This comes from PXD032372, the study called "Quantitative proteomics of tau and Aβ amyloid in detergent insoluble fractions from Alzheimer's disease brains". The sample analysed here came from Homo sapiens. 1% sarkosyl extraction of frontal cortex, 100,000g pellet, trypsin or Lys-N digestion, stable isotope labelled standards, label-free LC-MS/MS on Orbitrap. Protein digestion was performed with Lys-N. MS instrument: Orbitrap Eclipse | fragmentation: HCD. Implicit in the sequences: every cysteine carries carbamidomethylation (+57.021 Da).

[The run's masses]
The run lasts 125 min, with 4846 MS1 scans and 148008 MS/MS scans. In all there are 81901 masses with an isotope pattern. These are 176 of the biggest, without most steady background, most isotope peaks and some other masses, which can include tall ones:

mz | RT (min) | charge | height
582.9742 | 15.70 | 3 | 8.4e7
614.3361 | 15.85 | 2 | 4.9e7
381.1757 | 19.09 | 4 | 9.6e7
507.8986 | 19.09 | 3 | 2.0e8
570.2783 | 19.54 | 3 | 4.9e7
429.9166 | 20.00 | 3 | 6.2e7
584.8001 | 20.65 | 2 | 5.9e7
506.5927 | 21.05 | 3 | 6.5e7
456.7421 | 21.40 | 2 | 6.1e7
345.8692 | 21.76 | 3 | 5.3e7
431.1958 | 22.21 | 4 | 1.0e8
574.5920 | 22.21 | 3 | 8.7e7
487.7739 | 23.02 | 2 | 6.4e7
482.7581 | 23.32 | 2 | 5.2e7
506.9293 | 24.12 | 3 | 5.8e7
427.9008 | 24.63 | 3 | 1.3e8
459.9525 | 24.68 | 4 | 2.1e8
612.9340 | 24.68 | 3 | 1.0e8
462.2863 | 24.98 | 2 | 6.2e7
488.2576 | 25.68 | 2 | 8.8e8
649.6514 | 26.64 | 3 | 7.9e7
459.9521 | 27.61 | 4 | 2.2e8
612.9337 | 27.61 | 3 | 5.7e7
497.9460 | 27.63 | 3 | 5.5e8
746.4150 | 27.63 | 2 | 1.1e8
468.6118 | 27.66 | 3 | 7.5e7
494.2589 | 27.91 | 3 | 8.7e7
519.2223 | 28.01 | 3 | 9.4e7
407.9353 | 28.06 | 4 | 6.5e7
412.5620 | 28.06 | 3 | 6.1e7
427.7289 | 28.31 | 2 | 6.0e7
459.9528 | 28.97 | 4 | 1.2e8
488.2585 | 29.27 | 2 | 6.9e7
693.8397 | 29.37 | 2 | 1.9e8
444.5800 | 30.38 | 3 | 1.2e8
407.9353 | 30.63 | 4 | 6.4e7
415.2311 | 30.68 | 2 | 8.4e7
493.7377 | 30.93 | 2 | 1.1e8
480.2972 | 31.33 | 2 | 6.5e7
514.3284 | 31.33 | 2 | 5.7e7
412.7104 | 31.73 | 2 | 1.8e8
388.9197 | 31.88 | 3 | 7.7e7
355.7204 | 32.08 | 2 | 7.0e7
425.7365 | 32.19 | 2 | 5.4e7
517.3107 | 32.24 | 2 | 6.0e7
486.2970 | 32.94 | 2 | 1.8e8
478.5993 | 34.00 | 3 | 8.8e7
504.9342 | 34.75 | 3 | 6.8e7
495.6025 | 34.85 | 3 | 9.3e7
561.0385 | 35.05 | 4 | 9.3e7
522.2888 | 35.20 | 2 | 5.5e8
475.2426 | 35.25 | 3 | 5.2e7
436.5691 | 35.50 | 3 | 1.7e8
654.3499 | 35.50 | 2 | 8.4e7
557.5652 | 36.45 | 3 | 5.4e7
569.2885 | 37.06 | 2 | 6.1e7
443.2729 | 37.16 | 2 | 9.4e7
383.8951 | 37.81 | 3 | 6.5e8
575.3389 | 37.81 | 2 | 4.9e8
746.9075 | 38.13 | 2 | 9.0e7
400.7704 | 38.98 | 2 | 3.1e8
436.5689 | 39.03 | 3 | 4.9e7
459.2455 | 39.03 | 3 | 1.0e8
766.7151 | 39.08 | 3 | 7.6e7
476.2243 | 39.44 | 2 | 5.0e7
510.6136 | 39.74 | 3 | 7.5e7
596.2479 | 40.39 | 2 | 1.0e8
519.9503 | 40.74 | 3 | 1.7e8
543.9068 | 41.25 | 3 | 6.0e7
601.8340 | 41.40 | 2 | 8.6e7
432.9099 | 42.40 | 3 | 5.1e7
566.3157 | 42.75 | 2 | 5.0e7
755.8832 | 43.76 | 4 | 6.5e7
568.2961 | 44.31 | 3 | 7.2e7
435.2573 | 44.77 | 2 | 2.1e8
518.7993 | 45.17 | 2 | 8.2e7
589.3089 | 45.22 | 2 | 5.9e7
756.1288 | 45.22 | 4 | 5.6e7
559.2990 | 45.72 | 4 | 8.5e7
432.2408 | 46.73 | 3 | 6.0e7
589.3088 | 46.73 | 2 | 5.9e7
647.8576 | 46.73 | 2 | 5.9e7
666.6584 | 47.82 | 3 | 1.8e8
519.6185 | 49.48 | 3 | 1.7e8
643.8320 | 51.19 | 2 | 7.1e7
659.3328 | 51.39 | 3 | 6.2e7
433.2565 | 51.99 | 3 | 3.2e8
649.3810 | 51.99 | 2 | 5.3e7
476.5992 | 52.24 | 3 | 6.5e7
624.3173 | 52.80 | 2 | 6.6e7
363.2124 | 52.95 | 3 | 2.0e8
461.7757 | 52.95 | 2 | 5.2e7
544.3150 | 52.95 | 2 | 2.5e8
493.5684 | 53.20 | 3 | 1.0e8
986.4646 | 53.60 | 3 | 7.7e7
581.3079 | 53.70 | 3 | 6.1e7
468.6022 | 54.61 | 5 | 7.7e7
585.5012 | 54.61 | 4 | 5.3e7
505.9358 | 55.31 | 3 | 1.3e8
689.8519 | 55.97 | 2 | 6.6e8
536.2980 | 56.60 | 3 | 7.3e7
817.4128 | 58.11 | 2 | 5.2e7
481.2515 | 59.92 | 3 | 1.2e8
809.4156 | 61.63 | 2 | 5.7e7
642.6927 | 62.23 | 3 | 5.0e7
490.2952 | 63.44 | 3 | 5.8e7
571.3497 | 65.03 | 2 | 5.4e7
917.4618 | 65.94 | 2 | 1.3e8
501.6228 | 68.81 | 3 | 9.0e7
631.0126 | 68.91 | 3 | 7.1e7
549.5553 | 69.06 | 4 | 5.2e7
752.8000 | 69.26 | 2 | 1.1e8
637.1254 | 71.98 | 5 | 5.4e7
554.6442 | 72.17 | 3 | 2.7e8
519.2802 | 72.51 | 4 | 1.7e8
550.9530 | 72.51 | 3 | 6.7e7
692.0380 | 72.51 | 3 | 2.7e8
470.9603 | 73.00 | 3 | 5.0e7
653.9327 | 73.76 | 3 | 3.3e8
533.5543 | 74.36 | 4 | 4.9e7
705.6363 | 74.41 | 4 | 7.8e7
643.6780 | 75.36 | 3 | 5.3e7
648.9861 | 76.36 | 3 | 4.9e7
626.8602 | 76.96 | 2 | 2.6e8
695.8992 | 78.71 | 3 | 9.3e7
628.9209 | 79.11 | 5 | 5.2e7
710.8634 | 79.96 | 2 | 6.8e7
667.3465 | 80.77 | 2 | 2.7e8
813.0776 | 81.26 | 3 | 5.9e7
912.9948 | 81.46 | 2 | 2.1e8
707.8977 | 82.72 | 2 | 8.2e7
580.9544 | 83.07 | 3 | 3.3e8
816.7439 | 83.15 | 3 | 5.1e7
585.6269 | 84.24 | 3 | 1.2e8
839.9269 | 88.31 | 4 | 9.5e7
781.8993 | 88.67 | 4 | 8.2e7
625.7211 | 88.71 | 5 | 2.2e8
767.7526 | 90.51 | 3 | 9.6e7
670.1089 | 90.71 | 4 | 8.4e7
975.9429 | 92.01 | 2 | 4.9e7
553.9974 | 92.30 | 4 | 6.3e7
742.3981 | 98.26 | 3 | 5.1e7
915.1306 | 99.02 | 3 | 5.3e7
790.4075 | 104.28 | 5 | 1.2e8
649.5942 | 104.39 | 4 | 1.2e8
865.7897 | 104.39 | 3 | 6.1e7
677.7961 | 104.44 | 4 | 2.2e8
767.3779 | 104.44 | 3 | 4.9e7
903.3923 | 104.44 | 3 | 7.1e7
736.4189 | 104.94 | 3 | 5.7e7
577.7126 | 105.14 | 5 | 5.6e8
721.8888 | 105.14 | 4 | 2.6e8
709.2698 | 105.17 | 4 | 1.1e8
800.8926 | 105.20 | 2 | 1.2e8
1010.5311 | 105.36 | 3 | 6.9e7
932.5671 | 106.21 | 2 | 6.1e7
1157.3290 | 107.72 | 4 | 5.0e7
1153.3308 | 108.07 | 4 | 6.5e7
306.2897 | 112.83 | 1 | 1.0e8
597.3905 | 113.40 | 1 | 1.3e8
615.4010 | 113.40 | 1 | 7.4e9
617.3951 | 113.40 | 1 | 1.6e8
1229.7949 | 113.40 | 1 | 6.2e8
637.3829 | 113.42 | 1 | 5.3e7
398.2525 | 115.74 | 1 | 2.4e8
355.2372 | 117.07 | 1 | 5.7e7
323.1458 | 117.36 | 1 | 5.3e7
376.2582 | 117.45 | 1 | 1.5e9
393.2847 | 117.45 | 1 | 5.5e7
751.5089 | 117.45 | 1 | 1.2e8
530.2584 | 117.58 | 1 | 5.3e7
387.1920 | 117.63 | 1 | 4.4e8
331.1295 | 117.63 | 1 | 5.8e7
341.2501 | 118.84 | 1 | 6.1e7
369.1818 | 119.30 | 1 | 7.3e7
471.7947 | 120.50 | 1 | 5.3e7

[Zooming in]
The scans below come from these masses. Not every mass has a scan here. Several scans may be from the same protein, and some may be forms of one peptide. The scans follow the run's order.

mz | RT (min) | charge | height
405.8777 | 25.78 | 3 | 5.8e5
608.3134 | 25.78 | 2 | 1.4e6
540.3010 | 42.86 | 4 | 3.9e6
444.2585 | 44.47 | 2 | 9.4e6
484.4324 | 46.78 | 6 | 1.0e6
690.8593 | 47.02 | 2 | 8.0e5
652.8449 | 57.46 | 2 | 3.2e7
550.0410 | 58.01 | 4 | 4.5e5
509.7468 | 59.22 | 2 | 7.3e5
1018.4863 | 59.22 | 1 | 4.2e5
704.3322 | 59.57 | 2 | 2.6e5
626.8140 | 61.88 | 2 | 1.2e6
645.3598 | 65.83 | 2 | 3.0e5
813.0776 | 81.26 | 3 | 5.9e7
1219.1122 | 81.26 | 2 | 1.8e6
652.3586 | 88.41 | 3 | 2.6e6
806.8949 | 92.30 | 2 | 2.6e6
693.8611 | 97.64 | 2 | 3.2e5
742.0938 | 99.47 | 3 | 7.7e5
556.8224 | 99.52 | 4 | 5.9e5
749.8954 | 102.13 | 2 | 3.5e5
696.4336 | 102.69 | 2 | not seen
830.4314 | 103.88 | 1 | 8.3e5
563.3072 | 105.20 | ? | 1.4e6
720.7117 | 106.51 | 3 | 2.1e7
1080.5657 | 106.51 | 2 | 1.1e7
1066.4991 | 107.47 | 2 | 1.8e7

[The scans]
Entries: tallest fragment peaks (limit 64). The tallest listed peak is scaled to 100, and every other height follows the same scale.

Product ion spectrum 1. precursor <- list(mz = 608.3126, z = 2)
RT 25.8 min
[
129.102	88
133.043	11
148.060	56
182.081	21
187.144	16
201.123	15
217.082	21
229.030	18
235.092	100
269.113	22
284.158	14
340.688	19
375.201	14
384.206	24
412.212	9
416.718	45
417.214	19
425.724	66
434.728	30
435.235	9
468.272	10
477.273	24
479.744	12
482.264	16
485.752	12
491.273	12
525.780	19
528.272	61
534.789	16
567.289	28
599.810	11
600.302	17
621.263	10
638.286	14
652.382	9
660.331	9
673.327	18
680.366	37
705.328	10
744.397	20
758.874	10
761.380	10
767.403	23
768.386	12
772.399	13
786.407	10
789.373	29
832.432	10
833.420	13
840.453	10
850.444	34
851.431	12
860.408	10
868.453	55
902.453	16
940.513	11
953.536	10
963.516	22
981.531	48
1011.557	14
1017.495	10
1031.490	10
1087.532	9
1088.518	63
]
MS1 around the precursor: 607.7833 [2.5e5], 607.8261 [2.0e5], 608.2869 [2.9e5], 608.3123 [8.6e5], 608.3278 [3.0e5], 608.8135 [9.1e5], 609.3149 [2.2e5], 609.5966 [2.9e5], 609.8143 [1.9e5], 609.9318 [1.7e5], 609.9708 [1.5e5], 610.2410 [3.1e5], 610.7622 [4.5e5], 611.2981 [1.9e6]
Assigned peaks: 148.060 = y1, 201.123 = int LS, 217.082 = y2-H2O, 235.092 = y2, 284.158 = b3-NH3, 340.688 = b6²⁺, 375.201 = b7-H2O²⁺, 384.206 = b7²⁺, 412.212 = b4-H2O, 425.724 = b8-H2O²⁺, 434.728 = b8²⁺, 482.264 = b9-H2O²⁺, 491.273 = b9²⁺, 525.780 = b10-H2O²⁺, 534.789 = b10²⁺, 567.289 = b5, 599.810 = precursor-NH3²⁺, 652.382 = a6, 680.366 = b6, 767.403 = b7, 768.386 = y7-H2O, 786.407 = y7, 840.453 = a8, 850.444 = b8-H2O, 851.431 = b8-NH3, 868.453 = b8, 953.536 = a9, 963.516 = b9-H2O, 981.531 = b9, 1087.532 = y10
Interpretation: KATEHLSTLSE (near certain)
Source protein: Apolipoprotein A-I (APOA1, P02647)

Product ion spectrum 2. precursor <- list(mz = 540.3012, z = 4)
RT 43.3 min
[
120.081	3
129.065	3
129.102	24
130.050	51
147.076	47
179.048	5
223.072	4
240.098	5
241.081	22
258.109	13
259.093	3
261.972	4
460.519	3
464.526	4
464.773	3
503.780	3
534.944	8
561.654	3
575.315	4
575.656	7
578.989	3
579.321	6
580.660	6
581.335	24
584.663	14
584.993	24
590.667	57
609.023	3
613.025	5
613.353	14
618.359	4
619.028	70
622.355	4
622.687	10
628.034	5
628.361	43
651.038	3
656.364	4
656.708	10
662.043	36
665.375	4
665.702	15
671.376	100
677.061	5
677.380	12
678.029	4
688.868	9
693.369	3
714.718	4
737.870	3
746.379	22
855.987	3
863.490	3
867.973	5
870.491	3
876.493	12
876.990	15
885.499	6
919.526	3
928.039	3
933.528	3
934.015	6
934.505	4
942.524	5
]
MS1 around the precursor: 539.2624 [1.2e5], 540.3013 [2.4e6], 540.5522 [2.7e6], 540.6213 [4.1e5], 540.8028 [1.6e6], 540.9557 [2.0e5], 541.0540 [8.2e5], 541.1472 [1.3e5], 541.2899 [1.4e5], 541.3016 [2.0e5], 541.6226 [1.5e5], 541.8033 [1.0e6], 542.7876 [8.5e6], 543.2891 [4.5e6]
Assigned peaks: 129.065 = y1-H2O, 130.050 = y1-NH3, 147.076 = y1, 258.109 = y2-H2O, 259.093 = y2-NH3, 561.654 = b15³⁺, 590.667 = b16³⁺, 628.361 = b17³⁺, 671.376 = b18³⁺, 876.493 = b16-H2O²⁺, 876.990 = b16-NH3²⁺, 885.499 = b16²⁺, 933.528 = b17-NH3²⁺
Interpretation: KNVVGARRSSWRVVSSIEQ (very likely)
Source protein: 14-3-3 protein zeta/delta (YWHAZ, P63104)

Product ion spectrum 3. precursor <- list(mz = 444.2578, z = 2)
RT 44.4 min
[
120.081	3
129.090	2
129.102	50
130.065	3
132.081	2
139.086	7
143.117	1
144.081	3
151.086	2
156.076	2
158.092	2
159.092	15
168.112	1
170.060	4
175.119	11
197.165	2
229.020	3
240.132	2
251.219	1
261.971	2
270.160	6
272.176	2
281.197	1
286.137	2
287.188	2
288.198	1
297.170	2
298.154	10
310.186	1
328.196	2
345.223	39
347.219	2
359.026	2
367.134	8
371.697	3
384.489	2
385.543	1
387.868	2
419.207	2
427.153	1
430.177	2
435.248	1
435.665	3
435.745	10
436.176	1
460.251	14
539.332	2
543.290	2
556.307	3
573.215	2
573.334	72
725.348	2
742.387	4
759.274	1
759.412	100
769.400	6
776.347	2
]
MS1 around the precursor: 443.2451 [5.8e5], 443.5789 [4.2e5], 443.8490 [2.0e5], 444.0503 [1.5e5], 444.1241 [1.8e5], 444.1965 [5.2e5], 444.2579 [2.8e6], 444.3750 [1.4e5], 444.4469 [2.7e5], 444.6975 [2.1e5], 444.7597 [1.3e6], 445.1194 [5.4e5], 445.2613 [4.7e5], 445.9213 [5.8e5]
Assigned peaks: 158.092 = y1-NH3, 159.092 = imm(W), 175.119 = y1, 286.137 = int LDG, 287.188 = a2, 297.170 = b2-H2O, 298.154 = b2-NH3, 328.196 = y3-NH3, 345.223 = y3, 371.697 = y6-NH3²⁺, 435.248 = precursor-H2O²⁺, 435.745 = precursor-NH3²⁺, 460.251 = y4, 543.290 = b4, 556.307 = y5-NH3, 573.334 = y5, 742.387 = y6-NH3, 759.412 = y6
Interpretation: KWLDGIR (very likely); else KWIDGRL (long shot)
Another sequence also explains some of the peaks.
Source protein: Cytochrome b-c1 complex subunit 7 (UQCRB, P14927)

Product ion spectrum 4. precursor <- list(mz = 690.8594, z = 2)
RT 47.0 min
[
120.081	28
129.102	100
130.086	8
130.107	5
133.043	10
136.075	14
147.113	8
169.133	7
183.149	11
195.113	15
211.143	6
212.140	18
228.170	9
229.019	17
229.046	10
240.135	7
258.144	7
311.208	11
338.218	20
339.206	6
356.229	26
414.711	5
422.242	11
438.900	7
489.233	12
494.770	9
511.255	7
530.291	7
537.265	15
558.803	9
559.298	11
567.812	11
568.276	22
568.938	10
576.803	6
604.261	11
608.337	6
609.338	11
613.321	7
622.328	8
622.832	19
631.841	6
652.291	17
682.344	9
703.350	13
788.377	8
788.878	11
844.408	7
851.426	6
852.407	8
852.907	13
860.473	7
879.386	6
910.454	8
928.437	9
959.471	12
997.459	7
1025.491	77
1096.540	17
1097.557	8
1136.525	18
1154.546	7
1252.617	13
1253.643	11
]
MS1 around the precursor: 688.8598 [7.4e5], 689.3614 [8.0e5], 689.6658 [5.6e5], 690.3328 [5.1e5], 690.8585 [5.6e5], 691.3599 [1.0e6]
Assigned peaks: 120.081 = imm(F), 129.102 = y1-H2O, 130.086 = y1-NH3, 130.107 = y1-H2O iso1, 136.075 = imm(Y), 147.113 = y1, 211.143 = b2-NH3, 228.170 = b2, 258.144 = y2-NH3, 338.218 = b3-H2O, 356.229 = b3, 422.242 = y3, 489.233 = int PYLD, 537.265 = y4, 568.276 = y9-H2O²⁺, 604.261 = int PYLDD, 652.291 = y5, 682.344 = precursor-NH3²⁺, 928.437 = y7, 1025.491 = y8, 1136.525 = y9-NH3, 1252.617 = y10
Interpretation: KVQPYLDDFQK (near certain)
Source protein: Apolipoprotein A-I (APOA1, P02647)

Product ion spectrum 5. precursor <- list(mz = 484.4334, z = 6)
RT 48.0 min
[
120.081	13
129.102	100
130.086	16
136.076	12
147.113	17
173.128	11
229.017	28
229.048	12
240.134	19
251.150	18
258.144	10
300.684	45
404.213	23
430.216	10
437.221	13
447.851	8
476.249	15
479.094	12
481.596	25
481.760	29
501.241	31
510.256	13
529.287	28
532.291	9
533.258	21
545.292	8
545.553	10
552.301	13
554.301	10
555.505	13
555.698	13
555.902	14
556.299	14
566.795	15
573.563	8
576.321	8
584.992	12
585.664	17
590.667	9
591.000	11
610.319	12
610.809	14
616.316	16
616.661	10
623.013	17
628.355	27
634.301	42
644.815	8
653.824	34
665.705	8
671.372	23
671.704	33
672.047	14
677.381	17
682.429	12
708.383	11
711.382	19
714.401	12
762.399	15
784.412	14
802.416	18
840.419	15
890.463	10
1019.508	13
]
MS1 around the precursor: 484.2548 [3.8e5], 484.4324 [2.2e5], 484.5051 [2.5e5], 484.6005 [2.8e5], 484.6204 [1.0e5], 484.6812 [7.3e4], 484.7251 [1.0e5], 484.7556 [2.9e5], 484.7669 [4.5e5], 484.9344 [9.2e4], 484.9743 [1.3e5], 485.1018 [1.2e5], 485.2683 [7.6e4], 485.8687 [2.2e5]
Against scan 2, the neutral mass is about 743.38 Da heavier. Recurring here: scan 2's b16³⁺, b17³⁺ and b18³⁺. Shifted by that mass: that scan's y1 to 890.463 (y8 here).
Assigned peaks: 129.102 = y1-H2O, 130.086 = y1-NH3, 147.113 = y1, 258.144 = y2-H2O, 404.213 = y4, 430.216 = int SWR, 437.221 = y8-NH3²⁺, 481.596 = precursor-NH3⁶⁺, 481.760 = precursor-NH3⁶⁺ iso1, 501.241 = y9-H2O²⁺, 510.256 = y9²⁺, 529.287 = int SWRV, 533.258 = y5, 554.301 = y15³⁺, 566.795 = y10²⁺, 590.667 = b16³⁺, 591.000 = b16³⁺ iso1, 610.319 = y11²⁺, 616.316 = y16³⁺, 628.355 = b17³⁺, 634.301 = y6, 644.815 = y12-H2O²⁺, 653.824 = y12²⁺, 671.372 = b18³⁺, 671.704 = b18³⁺ iso1, 762.399 = y7, 890.463 = y8, 1019.508 = y9
Interpretation: KNVVGARRSSWRVVSSIEQKTEGAEK (very likely)
Source protein: 14-3-3 protein zeta/delta (YWHAZ, P63104)

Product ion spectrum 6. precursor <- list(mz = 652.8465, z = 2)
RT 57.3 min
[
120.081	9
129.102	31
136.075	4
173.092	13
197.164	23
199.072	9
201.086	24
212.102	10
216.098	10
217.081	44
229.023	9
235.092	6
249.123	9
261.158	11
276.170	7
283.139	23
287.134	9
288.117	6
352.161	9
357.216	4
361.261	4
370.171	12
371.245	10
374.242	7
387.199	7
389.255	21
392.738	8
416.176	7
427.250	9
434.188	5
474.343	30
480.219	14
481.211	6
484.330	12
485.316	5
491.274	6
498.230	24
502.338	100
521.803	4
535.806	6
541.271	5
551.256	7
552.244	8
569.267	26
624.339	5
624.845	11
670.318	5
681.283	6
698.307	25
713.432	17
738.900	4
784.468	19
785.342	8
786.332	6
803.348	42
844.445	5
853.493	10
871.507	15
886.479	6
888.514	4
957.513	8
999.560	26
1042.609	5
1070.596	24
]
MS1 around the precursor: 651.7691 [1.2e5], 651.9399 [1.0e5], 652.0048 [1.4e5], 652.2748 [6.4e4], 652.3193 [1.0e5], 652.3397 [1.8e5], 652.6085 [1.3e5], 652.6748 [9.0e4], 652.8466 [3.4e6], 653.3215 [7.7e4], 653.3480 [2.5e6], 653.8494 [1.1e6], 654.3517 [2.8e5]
Assigned peaks: 120.081 = imm(F), 173.092 = int AE-CO, 201.086 = int AE, 212.102 = int PN, 216.098 = int SQ, 217.081 = y2-H2O, 235.092 = y2, 261.158 = int FL, 276.170 = b2, 283.139 = int PNA, 287.134 = int ASQ, 288.117 = y3-H2O, 357.216 = b6²⁺, 361.261 = a3, 370.171 = int PNAS, 371.245 = b3-H2O, 374.242 = int FLI, 389.255 = b3, 392.738 = b7²⁺, 416.176 = y4-H2O, 427.250 = b8-H2O²⁺, 434.188 = y4, 474.343 = a4, 484.330 = b4-H2O, 485.316 = b4-NH3, 491.274 = b9-H2O²⁺, 498.230 = int PNASQ, 502.338 = b4, 535.806 = b10²⁺, 569.267 = int PNASQA, 713.432 = b6, 784.468 = b7, 785.342 = y8-H2O, 786.332 = y8-NH3, 803.348 = y8, 853.493 = b8-H2O, 871.507 = b8, 999.560 = b9, 1042.609 = a10, 1070.596 = b10
Interpretation: KFLIPNASQAES (near certain)
Source protein: 14-3-3 protein zeta/delta (YWHAZ, P63104)

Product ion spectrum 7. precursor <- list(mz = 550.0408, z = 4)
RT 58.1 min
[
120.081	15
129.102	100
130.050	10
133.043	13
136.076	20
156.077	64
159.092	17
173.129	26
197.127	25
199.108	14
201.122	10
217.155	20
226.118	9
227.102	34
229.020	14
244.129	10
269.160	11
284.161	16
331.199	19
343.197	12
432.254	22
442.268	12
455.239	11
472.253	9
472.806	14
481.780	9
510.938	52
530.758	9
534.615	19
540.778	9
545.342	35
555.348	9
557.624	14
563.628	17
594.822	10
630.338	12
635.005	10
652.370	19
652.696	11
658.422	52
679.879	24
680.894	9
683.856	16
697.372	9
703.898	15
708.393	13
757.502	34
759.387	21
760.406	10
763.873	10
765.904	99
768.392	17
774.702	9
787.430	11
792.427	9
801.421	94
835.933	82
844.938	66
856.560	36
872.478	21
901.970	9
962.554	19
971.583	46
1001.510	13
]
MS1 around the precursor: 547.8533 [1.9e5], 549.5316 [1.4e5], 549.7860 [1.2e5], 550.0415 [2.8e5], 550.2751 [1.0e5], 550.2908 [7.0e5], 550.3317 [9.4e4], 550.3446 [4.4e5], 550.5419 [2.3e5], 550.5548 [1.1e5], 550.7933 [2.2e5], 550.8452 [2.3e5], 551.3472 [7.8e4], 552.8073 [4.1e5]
Assigned peaks: 129.102 = b2²⁺, 133.043 = imm(C(cam)), 156.077 = y1, 159.092 = imm(W), 269.160 = y2, 455.239 = y3, 530.758 = b10²⁺, 683.856 = y12²⁺, 697.372 = y5, 763.873 = y13²⁺
Interpretation: KKALETCGGDLKQAEIWLH (near certain)
Source protein: Elongation factor Ts, mitochondrial (TSFM, P43897)
Apparently also in the isolation window: KDVVILGRSL, 2+, precursor 550.34. Ions: 244.129 = b2, 343.197 = b3, 432.254 = y4, 442.268 = b4, 545.342 = y5, 555.348 = b5, 658.422 = y6, 856.560 = y8, 971.583 = y9

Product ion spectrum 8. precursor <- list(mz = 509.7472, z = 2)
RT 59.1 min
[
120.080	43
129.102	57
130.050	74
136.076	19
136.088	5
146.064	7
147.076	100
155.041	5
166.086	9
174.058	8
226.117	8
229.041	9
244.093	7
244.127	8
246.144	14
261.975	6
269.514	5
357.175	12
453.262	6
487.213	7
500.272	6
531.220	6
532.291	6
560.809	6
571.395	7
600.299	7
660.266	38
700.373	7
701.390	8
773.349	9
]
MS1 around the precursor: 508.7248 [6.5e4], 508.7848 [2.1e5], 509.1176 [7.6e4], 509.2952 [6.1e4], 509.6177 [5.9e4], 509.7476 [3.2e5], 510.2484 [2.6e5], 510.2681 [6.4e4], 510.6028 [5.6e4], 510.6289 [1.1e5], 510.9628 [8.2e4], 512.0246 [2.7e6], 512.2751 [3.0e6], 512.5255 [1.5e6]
Assigned peaks: 130.050 = y1-NH3, 146.064 = a1, 147.076 = y1, 174.058 = b1, 244.093 = int NE, 244.127 = int DK, 246.144 = y2, 357.175 = int NEL, 487.213 = int DKNE, 531.220 = b4, 660.266 = b5, 773.349 = b6
Interpretation: (ac)-MDKNELVQ (near certain)
Source protein: 14-3-3 protein zeta/delta (YWHAZ, P63104)

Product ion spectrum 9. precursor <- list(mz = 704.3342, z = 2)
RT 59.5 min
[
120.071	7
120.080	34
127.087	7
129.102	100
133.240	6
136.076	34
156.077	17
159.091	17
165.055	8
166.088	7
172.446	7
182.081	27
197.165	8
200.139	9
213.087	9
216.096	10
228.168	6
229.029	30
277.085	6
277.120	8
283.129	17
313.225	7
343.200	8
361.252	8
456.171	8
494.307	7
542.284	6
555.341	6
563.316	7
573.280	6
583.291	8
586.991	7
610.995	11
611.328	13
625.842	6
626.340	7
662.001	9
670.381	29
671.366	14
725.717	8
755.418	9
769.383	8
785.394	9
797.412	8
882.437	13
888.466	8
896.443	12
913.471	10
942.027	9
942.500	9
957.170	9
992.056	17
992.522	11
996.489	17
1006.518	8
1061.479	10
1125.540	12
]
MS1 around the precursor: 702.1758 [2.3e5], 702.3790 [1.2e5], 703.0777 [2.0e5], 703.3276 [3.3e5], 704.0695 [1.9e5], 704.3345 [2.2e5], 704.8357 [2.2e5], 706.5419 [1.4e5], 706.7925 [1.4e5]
Assigned peaks: 136.076 = imm(Y), 182.081 = y1, 200.139 = b2, 283.129 = y2, 313.225 = b3, 456.171 = int PDNE, 555.341 = b5, 670.381 = b6, 996.489 = b9, 1125.540 = b10
Interpretation: KALELDPDNETY (near certain)
Source protein: Small glutamine-rich tetratricopeptide repeat-containing protein alpha (SGTA, O43765)

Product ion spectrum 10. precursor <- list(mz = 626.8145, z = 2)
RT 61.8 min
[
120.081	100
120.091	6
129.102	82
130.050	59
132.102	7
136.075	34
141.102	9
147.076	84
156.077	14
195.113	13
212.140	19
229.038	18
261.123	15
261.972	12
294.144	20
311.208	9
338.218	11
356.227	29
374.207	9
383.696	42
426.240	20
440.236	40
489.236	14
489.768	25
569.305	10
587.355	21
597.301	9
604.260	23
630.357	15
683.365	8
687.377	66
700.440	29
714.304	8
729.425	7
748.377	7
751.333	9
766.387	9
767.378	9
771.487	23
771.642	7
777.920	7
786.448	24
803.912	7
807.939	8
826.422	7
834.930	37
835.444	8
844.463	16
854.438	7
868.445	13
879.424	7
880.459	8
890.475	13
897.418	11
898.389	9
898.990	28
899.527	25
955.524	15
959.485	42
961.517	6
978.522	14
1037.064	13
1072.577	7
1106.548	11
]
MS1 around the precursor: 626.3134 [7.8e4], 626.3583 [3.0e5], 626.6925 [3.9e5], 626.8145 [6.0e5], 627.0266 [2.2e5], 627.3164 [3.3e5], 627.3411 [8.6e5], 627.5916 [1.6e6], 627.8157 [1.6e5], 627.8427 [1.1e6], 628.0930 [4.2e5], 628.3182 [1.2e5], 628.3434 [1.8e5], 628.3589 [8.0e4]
Assigned peaks: 120.081 = imm(F), 130.050 = y1-NH3, 136.075 = imm(Y), 147.076 = y1, 294.144 = y2, 338.218 = b3-H2O, 356.227 = b3, 374.207 = int PYL, 489.236 = int PYLD, 604.260 = int PYLDD, 729.425 = b6, 751.333 = int PYLDDF, 844.463 = b7, 959.485 = b8, 1106.548 = b9
Interpretation: KVQPYLDDFQ (near certain)
Source protein: Apolipoprotein A-I (APOA1, P02647)

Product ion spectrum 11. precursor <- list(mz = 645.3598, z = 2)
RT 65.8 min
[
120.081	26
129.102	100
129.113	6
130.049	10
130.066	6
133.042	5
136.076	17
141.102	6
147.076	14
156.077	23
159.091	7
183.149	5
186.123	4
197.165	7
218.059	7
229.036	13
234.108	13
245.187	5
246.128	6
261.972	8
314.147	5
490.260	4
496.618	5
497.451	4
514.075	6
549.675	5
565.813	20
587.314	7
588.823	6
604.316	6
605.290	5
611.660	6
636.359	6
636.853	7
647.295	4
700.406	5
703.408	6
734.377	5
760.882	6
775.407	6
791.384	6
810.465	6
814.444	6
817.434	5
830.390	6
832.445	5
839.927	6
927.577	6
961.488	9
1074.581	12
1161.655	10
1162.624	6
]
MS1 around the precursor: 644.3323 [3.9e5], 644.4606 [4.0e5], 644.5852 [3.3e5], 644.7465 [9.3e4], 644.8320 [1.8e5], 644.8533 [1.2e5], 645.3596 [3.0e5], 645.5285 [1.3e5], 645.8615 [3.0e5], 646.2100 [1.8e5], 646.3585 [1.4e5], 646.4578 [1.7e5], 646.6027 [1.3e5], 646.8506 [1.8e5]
Assigned peaks: 133.042 = imm(C(cam)), 245.187 = y2, 587.314 = b5, 636.359 = precursor-H2O²⁺, 636.853 = precursor-NH3²⁺, 703.408 = y6, 810.465 = b7-H2O, 814.444 = y7-H2O, 832.445 = y7, 961.488 = y8, 1074.581 = y9
Interpretation: KSLEEKIGCLL (very likely)
Source protein: Lupus La protein (SSB, P05455)

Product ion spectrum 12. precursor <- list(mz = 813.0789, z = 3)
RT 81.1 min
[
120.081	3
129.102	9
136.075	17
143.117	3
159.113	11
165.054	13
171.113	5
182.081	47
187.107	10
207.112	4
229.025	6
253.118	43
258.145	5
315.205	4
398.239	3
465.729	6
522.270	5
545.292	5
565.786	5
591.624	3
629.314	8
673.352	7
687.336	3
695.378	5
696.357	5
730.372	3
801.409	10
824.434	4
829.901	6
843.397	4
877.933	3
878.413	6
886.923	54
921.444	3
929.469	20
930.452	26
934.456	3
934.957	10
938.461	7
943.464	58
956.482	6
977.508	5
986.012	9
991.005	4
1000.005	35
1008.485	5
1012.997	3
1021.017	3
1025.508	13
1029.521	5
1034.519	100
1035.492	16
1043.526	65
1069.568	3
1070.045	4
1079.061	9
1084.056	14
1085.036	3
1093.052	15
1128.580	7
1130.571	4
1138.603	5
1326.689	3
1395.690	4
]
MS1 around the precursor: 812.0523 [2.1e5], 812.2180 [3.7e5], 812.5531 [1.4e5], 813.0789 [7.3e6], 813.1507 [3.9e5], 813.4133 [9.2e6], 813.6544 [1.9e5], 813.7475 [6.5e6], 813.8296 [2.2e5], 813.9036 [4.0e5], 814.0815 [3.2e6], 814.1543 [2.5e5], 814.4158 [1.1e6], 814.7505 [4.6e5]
Assigned peaks: 136.075 = imm(Y), 143.117 = int VA-CO, 159.113 = int SV-CO, 171.113 = int VA, 182.081 = y1, 187.107 = int SV, 253.118 = y2, 258.145 = int SVA, 315.205 = b3, 398.239 = b4-H2O, 465.729 = b9²⁺, 522.270 = b10²⁺, 545.292 = b5, 565.786 = b11²⁺, 673.352 = b6, 687.336 = b13²⁺, 730.372 = b7, 801.409 = b8, 829.901 = b15²⁺, 878.413 = b16-NH3²⁺, 886.923 = b16²⁺, 930.452 = b9, 934.456 = b17-H2O²⁺, 934.957 = b17-NH3²⁺, 938.461 = y17-NH3²⁺, 943.464 = b17²⁺, 991.005 = b18-H2O²⁺, 1000.005 = b18²⁺, 1034.519 = b19-H2O²⁺, 1043.526 = b10, 1084.056 = b20-H2O²⁺, 1093.052 = b20²⁺, 1128.580 = b21²⁺, 1130.571 = b11
Interpretation: KSVTEQGAELSNEERNLLSVAY (near certain)
Source protein: 14-3-3 protein zeta/delta (YWHAZ, P63104)

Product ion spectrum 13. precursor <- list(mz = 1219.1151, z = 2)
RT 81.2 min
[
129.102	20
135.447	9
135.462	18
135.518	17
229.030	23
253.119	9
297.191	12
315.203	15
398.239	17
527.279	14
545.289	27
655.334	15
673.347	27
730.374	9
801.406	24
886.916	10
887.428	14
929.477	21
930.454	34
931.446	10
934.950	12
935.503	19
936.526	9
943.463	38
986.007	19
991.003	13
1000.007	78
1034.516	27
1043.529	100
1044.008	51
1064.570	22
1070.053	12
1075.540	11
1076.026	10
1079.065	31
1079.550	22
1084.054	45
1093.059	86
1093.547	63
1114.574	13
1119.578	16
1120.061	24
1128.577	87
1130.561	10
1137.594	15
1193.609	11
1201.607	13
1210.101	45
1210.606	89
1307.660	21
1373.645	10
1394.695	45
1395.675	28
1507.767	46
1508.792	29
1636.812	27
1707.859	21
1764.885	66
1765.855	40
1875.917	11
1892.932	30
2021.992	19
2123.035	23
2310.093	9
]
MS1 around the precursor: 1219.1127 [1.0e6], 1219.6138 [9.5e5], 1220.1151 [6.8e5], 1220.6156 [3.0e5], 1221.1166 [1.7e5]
The same neutral mass as scan 12, in a different charge state and at about the same time. The peaks in common include that scan's b10, b11, b16²⁺, b17²⁺, b18²⁺, b20²⁺, b21²⁺ and y2.
Assigned peaks: 253.119 = y2, 297.191 = b3-H2O, 315.203 = b3, 398.239 = b4-H2O, 527.279 = b5-H2O, 545.289 = b5, 655.334 = b6-H2O, 673.347 = b6, 730.374 = b7, 801.406 = b8, 886.916 = b16²⁺, 930.454 = b9, 934.950 = b17-NH3²⁺, 943.463 = b17²⁺, 991.003 = b18-H2O²⁺, 1000.007 = b18²⁺, 1034.516 = b19-H2O²⁺, 1043.529 = b10, 1064.570 = y9, 1084.054 = b20-H2O²⁺, 1093.059 = b20²⁺, 1119.578 = b21-H2O²⁺, 1120.061 = b21-NH3²⁺, 1128.577 = b21²⁺, 1130.561 = b11, 1193.609 = y10, 1210.101 = precursor-H2O²⁺, 1210.606 = precursor-NH3²⁺, 1307.660 = y11, 1373.645 = b13, 1394.695 = y12, 1507.767 = y13, 1636.812 = y14, 1707.859 = y15, 1764.885 = y16, 1875.917 = y17-NH3, 1892.932 = y17, 2021.992 = y18, 2123.035 = y19
Interpretation: KSVTEQGAELSNEERNLLSVAY (near certain)
Source protein: 14-3-3 protein zeta/delta (YWHAZ, P63104)

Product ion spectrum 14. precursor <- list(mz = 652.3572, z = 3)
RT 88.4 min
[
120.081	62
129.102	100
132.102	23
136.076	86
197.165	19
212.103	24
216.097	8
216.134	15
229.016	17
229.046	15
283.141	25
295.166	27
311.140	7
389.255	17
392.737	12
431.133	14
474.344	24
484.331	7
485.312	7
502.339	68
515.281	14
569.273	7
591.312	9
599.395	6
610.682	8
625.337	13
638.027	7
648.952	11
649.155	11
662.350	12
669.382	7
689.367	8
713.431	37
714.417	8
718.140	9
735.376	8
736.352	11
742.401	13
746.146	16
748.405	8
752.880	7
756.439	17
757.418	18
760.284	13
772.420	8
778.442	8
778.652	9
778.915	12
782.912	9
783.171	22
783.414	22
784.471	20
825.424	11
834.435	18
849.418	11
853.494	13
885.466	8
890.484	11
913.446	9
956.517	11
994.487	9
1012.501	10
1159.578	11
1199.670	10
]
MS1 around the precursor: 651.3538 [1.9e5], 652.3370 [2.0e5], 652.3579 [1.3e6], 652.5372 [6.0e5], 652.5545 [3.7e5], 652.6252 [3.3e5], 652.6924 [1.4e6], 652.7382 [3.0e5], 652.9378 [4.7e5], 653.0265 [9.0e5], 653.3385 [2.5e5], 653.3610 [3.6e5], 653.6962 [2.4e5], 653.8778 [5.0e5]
Compared with scan 6, the neutral mass is about 650.37 Da heavier. The peaks in common include that scan's b3, b4, b6, b7 and b7²⁺. Shifted by that mass: that scan's y2 to 885.466 (y7 here).
Assigned peaks: 120.081 = imm(F), 132.102 = y1, 136.076 = imm(Y), 212.103 = int PN, 216.097 = int SQ, 216.134 = int SK, 283.141 = int PNA, 295.166 = y2, 311.140 = int FY, 389.255 = b3, 392.737 = b7²⁺, 474.344 = a4, 484.331 = b4-H2O, 485.312 = b4-NH3, 502.339 = b4, 591.312 = b11-H2O²⁺, 599.395 = b5, 713.431 = b6, 748.405 = b14-H2O²⁺, 756.439 = y6, 757.418 = b14²⁺, 784.471 = b7, 853.494 = b8-H2O, 885.466 = y7, 956.517 = y8
Interpretation: KFLIPNASQAESKVFYL (near certain)
Source protein: 14-3-3 protein zeta/delta (YWHAZ, P63104)

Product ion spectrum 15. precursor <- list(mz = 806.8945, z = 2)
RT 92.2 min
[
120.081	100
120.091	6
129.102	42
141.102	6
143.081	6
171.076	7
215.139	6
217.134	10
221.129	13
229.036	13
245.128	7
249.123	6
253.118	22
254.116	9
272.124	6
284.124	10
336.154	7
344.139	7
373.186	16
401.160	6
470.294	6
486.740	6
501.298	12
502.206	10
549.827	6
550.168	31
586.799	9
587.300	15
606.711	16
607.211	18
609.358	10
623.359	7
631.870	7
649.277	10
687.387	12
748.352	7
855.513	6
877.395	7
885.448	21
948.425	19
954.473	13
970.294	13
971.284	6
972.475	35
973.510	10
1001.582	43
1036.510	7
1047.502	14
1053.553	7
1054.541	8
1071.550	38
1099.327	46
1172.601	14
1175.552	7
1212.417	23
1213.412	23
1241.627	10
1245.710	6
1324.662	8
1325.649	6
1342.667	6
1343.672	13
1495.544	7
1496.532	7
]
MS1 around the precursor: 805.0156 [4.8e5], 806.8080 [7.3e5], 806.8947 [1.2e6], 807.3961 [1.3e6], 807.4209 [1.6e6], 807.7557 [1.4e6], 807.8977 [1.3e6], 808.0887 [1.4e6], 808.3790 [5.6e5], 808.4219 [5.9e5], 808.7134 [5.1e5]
Assigned peaks: 120.081 = imm(F), 253.118 = y2, 336.154 = y3-H2O, 470.294 = b4, 486.740 = b8²⁺, 586.799 = b10²⁺, 885.448 = b7, 954.473 = b8-H2O, 972.475 = b8, 1053.553 = b9-H2O, 1071.550 = b9, 1172.601 = b10, 1241.627 = b11-H2O, 1342.667 = b12-H2O, 1343.672 = b12-NH3
Interpretation: KLLDNWDSVTSTFS (very likely)
Source protein: Apolipoprotein A-I (APOA1, P02647)
Apparently also in the isolation window: KIQRFLSQPFQVAEVFTGHMG, 3+, precursor 807.42. Ions: 344.139 = y3, 401.160 = y4, 502.206 = y5, 649.277 = y6, 948.425 = y9, 1001.582 = b8, 1175.552 = y11, 1245.710 = b10

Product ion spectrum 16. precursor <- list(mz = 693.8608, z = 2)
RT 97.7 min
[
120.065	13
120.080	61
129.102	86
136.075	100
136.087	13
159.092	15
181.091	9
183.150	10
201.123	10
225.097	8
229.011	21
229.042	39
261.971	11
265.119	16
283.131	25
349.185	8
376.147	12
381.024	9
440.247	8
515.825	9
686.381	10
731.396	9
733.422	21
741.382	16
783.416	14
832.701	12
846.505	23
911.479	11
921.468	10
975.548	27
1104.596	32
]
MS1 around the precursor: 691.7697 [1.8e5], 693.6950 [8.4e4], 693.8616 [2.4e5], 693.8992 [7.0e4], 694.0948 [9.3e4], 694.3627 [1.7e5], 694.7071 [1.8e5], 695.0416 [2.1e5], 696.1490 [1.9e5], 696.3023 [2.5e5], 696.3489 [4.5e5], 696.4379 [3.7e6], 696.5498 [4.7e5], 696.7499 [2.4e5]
Assigned peaks: 120.065 = y1, 120.080 = imm(F), 136.075 = imm(Y), 201.123 = int LS, 265.119 = y2-H2O, 283.131 = y2, 733.422 = b7, 846.505 = b8, 975.548 = b9, 1104.596 = b10
Interpretation: KVSFLSALEEYT (very likely)
Source protein: Apolipoprotein A-I (APOA1, P02647)

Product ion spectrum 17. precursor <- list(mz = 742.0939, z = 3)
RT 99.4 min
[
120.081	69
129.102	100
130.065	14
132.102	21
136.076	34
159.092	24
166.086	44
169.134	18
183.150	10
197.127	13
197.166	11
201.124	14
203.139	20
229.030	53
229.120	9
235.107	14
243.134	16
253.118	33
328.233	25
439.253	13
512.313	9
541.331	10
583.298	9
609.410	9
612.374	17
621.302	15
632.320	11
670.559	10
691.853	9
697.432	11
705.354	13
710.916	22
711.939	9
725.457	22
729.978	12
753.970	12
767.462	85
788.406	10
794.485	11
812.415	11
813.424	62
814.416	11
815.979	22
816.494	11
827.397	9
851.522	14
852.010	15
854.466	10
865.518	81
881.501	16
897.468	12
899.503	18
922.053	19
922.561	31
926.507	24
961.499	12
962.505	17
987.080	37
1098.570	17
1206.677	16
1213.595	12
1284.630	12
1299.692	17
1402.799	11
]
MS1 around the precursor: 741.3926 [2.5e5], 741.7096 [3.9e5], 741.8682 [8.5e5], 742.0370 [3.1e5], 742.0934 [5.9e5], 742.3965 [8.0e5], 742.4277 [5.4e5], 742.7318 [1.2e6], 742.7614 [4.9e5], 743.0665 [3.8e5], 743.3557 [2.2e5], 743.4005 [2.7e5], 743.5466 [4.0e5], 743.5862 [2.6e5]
Assigned peaks: 120.081 = imm(F), 166.086 = y1, 235.107 = y2-H2O, 253.118 = y2, 328.233 = b3, 439.253 = int PVLE, 609.410 = b6, 710.916 = b13²⁺, 767.462 = b14²⁺, 815.979 = b15²⁺, 865.518 = b16²⁺, 922.053 = b17²⁺, 922.561 = b17²⁺ iso1
Interpretation: KAKPALEDLRQGLLPVLESF (very likely)
Source protein: Apolipoprotein A-I (APOA1, P02647)
Apparently also in the isolation window: KLAVEALSSLDGDLAGRYYAL, 3+, precursor 742.40. Ions: 132.102 = y1, 203.139 = y2, 541.331 = b5, 612.374 = b6, 725.457 = b7, 813.424 = y7, 926.507 = y8

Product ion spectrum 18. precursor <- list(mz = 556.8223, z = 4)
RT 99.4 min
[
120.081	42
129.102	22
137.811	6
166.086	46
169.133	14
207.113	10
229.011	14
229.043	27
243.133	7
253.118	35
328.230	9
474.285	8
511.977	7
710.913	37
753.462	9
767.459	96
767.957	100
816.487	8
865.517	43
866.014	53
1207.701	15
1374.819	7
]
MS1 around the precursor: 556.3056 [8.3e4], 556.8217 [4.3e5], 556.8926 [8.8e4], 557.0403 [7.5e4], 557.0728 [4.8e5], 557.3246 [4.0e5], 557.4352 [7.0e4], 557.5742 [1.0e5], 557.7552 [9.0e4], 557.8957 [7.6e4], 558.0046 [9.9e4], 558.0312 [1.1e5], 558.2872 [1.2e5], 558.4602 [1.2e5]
Same neutral mass as scan 17, at another charge and at about the same time. Shared peaks include scan 17's b3, b13²⁺, b14²⁺, b16²⁺, y1 and y2.
Assigned peaks: 120.081 = imm(F), 166.086 = y1, 243.133 = int LE, 253.118 = y2, 328.230 = b3, 474.285 = b13³⁺, 511.977 = b14³⁺, 710.913 = b13²⁺, 767.459 = b14²⁺, 767.957 = b14²⁺ iso1, 865.517 = b16²⁺, 866.014 = b16²⁺ iso1
Interpretation: KAKPALEDLRQGLLPVLESF (very likely)
Source protein: Apolipoprotein A-I (APOA1, P02647)

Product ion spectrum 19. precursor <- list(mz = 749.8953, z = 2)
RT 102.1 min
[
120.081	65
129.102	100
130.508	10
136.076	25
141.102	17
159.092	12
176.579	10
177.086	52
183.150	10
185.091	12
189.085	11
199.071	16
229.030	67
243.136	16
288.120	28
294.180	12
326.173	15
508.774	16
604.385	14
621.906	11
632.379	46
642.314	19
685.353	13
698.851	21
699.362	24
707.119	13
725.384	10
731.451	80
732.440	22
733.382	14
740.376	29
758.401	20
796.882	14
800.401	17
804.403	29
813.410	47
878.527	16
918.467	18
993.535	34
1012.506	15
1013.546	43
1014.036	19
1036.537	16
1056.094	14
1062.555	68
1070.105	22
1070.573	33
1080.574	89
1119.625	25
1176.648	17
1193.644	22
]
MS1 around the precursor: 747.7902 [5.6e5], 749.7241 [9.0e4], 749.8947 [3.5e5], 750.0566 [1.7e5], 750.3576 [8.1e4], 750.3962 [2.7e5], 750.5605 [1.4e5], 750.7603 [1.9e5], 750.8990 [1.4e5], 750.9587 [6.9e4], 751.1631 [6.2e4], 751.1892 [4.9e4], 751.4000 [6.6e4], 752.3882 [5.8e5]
Assigned peaks: 120.081 = imm(F), 177.086 = y2, 288.120 = y3-H2O, 604.385 = a6, 632.379 = b6, 731.451 = b7, 878.527 = b8, 993.535 = b9, 1062.555 = b10-H2O, 1080.574 = b10, 1176.648 = b11-NH3, 1193.644 = b11
Interpretation: KGSIFVVFDSIESA (near certain)
Source protein: Lupus La protein (SSB, P05455)

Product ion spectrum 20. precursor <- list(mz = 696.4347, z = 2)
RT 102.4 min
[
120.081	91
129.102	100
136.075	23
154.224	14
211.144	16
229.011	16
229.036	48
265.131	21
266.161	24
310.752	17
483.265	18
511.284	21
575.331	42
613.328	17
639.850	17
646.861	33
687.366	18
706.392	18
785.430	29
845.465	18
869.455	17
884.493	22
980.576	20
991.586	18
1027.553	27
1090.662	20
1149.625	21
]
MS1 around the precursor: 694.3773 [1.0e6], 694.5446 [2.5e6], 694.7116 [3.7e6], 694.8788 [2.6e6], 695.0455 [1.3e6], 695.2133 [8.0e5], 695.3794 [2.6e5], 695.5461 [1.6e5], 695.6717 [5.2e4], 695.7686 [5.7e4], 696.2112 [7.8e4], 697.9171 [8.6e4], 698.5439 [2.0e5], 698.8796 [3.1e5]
Assigned peaks: no assignments
Interpretation: unidentified

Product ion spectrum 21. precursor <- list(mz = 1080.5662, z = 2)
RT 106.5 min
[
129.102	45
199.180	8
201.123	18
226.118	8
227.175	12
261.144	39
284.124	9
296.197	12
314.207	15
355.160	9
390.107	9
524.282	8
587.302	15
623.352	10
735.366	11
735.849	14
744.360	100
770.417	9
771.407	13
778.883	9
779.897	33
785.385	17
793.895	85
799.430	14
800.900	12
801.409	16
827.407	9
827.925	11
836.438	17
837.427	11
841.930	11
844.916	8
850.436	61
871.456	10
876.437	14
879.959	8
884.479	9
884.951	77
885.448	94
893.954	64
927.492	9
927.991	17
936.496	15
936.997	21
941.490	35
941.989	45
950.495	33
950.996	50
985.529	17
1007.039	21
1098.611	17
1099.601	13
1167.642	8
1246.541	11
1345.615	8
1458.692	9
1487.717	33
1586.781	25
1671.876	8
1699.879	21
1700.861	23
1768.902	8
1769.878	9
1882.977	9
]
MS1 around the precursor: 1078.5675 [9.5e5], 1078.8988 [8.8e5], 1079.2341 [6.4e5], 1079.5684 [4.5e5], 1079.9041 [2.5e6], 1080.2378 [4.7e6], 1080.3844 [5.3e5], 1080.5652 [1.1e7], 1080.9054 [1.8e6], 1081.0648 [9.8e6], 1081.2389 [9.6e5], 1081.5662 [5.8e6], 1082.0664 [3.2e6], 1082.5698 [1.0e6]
Assigned peaks: 199.180 = int LL-CO, 201.123 = int LS, 227.175 = int LL, 261.144 = y2, 296.197 = int LSL-H2O, 314.207 = int LSL, 390.107 = int CND, 735.849 = b12-NH3²⁺, 744.360 = b12²⁺, 771.407 = y13-H2O²⁺, 785.385 = b13-NH3²⁺, 793.895 = b13²⁺, 841.930 = b14-NH3²⁺, 850.436 = b14²⁺, 884.479 = y8-H2O, 884.951 = b15-H2O²⁺, 885.448 = y8-NH3, 893.954 = b15²⁺, 941.490 = b16-H2O²⁺, 941.989 = b16-NH3²⁺, 950.495 = b16²⁺, 950.996 = b16²⁺ iso1, 985.529 = b8, 1007.039 = b17²⁺, 1098.611 = b9, 1487.717 = b12, 1586.781 = b13, 1671.876 = a14, 1699.879 = b14, 1768.902 = b15-H2O, 1769.878 = b15-NH3
Interpretation: KIETELRDICNDVLSLLE (near certain)
Source protein: 14-3-3 protein zeta/delta (YWHAZ, P63104)

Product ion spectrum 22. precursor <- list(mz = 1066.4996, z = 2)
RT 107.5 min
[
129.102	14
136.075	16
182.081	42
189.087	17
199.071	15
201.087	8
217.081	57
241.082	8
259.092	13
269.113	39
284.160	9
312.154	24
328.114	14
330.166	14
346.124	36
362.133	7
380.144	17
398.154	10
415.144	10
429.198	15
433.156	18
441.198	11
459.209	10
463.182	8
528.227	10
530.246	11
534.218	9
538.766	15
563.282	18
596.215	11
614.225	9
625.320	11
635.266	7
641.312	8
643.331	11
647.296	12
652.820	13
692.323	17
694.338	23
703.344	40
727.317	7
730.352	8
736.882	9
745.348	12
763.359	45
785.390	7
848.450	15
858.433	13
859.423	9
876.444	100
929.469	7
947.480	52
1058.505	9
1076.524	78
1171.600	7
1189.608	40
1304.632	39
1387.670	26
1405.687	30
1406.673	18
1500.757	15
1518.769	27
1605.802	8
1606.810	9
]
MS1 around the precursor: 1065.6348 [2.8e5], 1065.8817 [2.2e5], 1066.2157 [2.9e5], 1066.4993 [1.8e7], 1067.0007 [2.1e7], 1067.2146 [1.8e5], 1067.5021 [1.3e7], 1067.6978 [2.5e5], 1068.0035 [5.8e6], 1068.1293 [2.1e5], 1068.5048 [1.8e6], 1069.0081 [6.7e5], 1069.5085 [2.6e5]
Assigned peaks: 136.075 = imm(Y), 182.081 = y1, 189.087 = int DT-CO, 199.071 = int DT-H2O, 201.087 = int EA, 217.081 = int DT, 241.082 = int EE-H2O, 259.092 = int EE, 269.113 = y2, 284.160 = b3-NH3, 312.154 = int LDT-H2O, 328.114 = int SEE-H2O, 330.166 = int LDT, 346.124 = int SEE, 380.144 = y3-H2O, 398.154 = y3, 429.198 = int DEAI, 433.156 = int SEES, 459.209 = int ELDT, 463.182 = int AFDE, 538.766 = b10²⁺, 563.282 = b5, 596.215 = y5-H2O, 614.225 = y5, 652.820 = b12²⁺, 692.323 = b6, 694.338 = b13-H2O²⁺, 703.344 = b13²⁺, 727.317 = y6, 745.348 = b7-H2O, 763.359 = b7, 848.450 = a8, 858.433 = b8-H2O, 859.423 = b8-NH3, 876.444 = b8, 929.469 = b9-H2O, 947.480 = b9, 1058.505 = b10-H2O, 1076.524 = b10, 1171.600 = b11-H2O, 1189.608 = b11, 1304.632 = b12, 1387.670 = b13-H2O, 1405.687 = b13, 1500.757 = b14-H2O, 1518.769 = b14, 1605.802 = b15, 1606.810 = b15 iso1
Interpretation: KTAFDEAIAELDTLSEESY (near certain)
Source protein: 14-3-3 protein zeta/delta (YWHAZ, P63104)

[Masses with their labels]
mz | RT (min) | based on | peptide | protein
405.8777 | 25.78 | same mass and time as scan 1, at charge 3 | KATEHLSTLSE | APOA1
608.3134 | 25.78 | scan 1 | KATEHLSTLSE | APOA1
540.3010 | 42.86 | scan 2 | KNVVGARRSSWRVVSSIEQ | YWHAZ
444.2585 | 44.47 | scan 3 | KWLDGIR | UQCRB
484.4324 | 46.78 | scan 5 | KNVVGARRSSWRVVSSIEQKTEGAEK | YWHAZ
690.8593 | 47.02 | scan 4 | KVQPYLDDFQK | APOA1
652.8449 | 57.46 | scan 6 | KFLIPNASQAES | YWHAZ
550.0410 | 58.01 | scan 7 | KKALETCGGDLKQAEIWLH | TSFM
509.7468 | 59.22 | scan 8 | (ac)-MDKNELVQ | YWHAZ
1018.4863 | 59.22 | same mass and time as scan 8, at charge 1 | (ac)-MDKNELVQ | YWHAZ
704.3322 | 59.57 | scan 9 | KALELDPDNETY | SGTA
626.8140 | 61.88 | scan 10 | KVQPYLDDFQ | APOA1
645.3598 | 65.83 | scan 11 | KSLEEKIGCLL | SSB
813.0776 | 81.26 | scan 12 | KSVTEQGAELSNEERNLLSVAY | YWHAZ
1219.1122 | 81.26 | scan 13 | KSVTEQGAELSNEERNLLSVAY | YWHAZ
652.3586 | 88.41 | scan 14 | KFLIPNASQAESKVFYL | YWHAZ
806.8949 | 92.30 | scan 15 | KLLDNWDSVTSTFS | APOA1
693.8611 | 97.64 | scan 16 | KVSFLSALEEYT | APOA1
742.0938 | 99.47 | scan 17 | KAKPALEDLRQGLLPVLESF | APOA1
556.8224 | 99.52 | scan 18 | KAKPALEDLRQGLLPVLESF | APOA1
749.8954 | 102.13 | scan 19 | KGSIFVVFDSIESA | SSB
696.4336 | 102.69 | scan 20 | unlabelled | -
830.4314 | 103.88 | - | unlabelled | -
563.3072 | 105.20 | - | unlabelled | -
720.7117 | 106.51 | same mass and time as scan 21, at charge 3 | KIETELRDICNDVLSLLE | YWHAZ
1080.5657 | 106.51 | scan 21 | KIETELRDICNDVLSLLE | YWHAZ
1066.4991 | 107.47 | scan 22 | KTAFDEAIAELDTLSEESY | YWHAZ

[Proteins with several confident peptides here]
- Scans 1, 4, 10, 15, 16, 17 and 18: 6 peptides of Apolipoprotein A-I (APOA1, P02647). These scans cover residues 69-82, 120-130 and 219-261 of its 267 residues.
- Scans 2, 5, 6, 8, 12, 13, 14, 21 and 22: 8 peptides of 14-3-3 protein zeta/delta (YWHAZ, P63104). These scans cover residues 1-8, 27-74, 85-119 and 193-211 of its 245 residues.
- Scans 11 and 19: 2 peptides of Lupus La protein (SSB, P05455). These scans cover residues 151-164 and 224-234 of its 408 residues.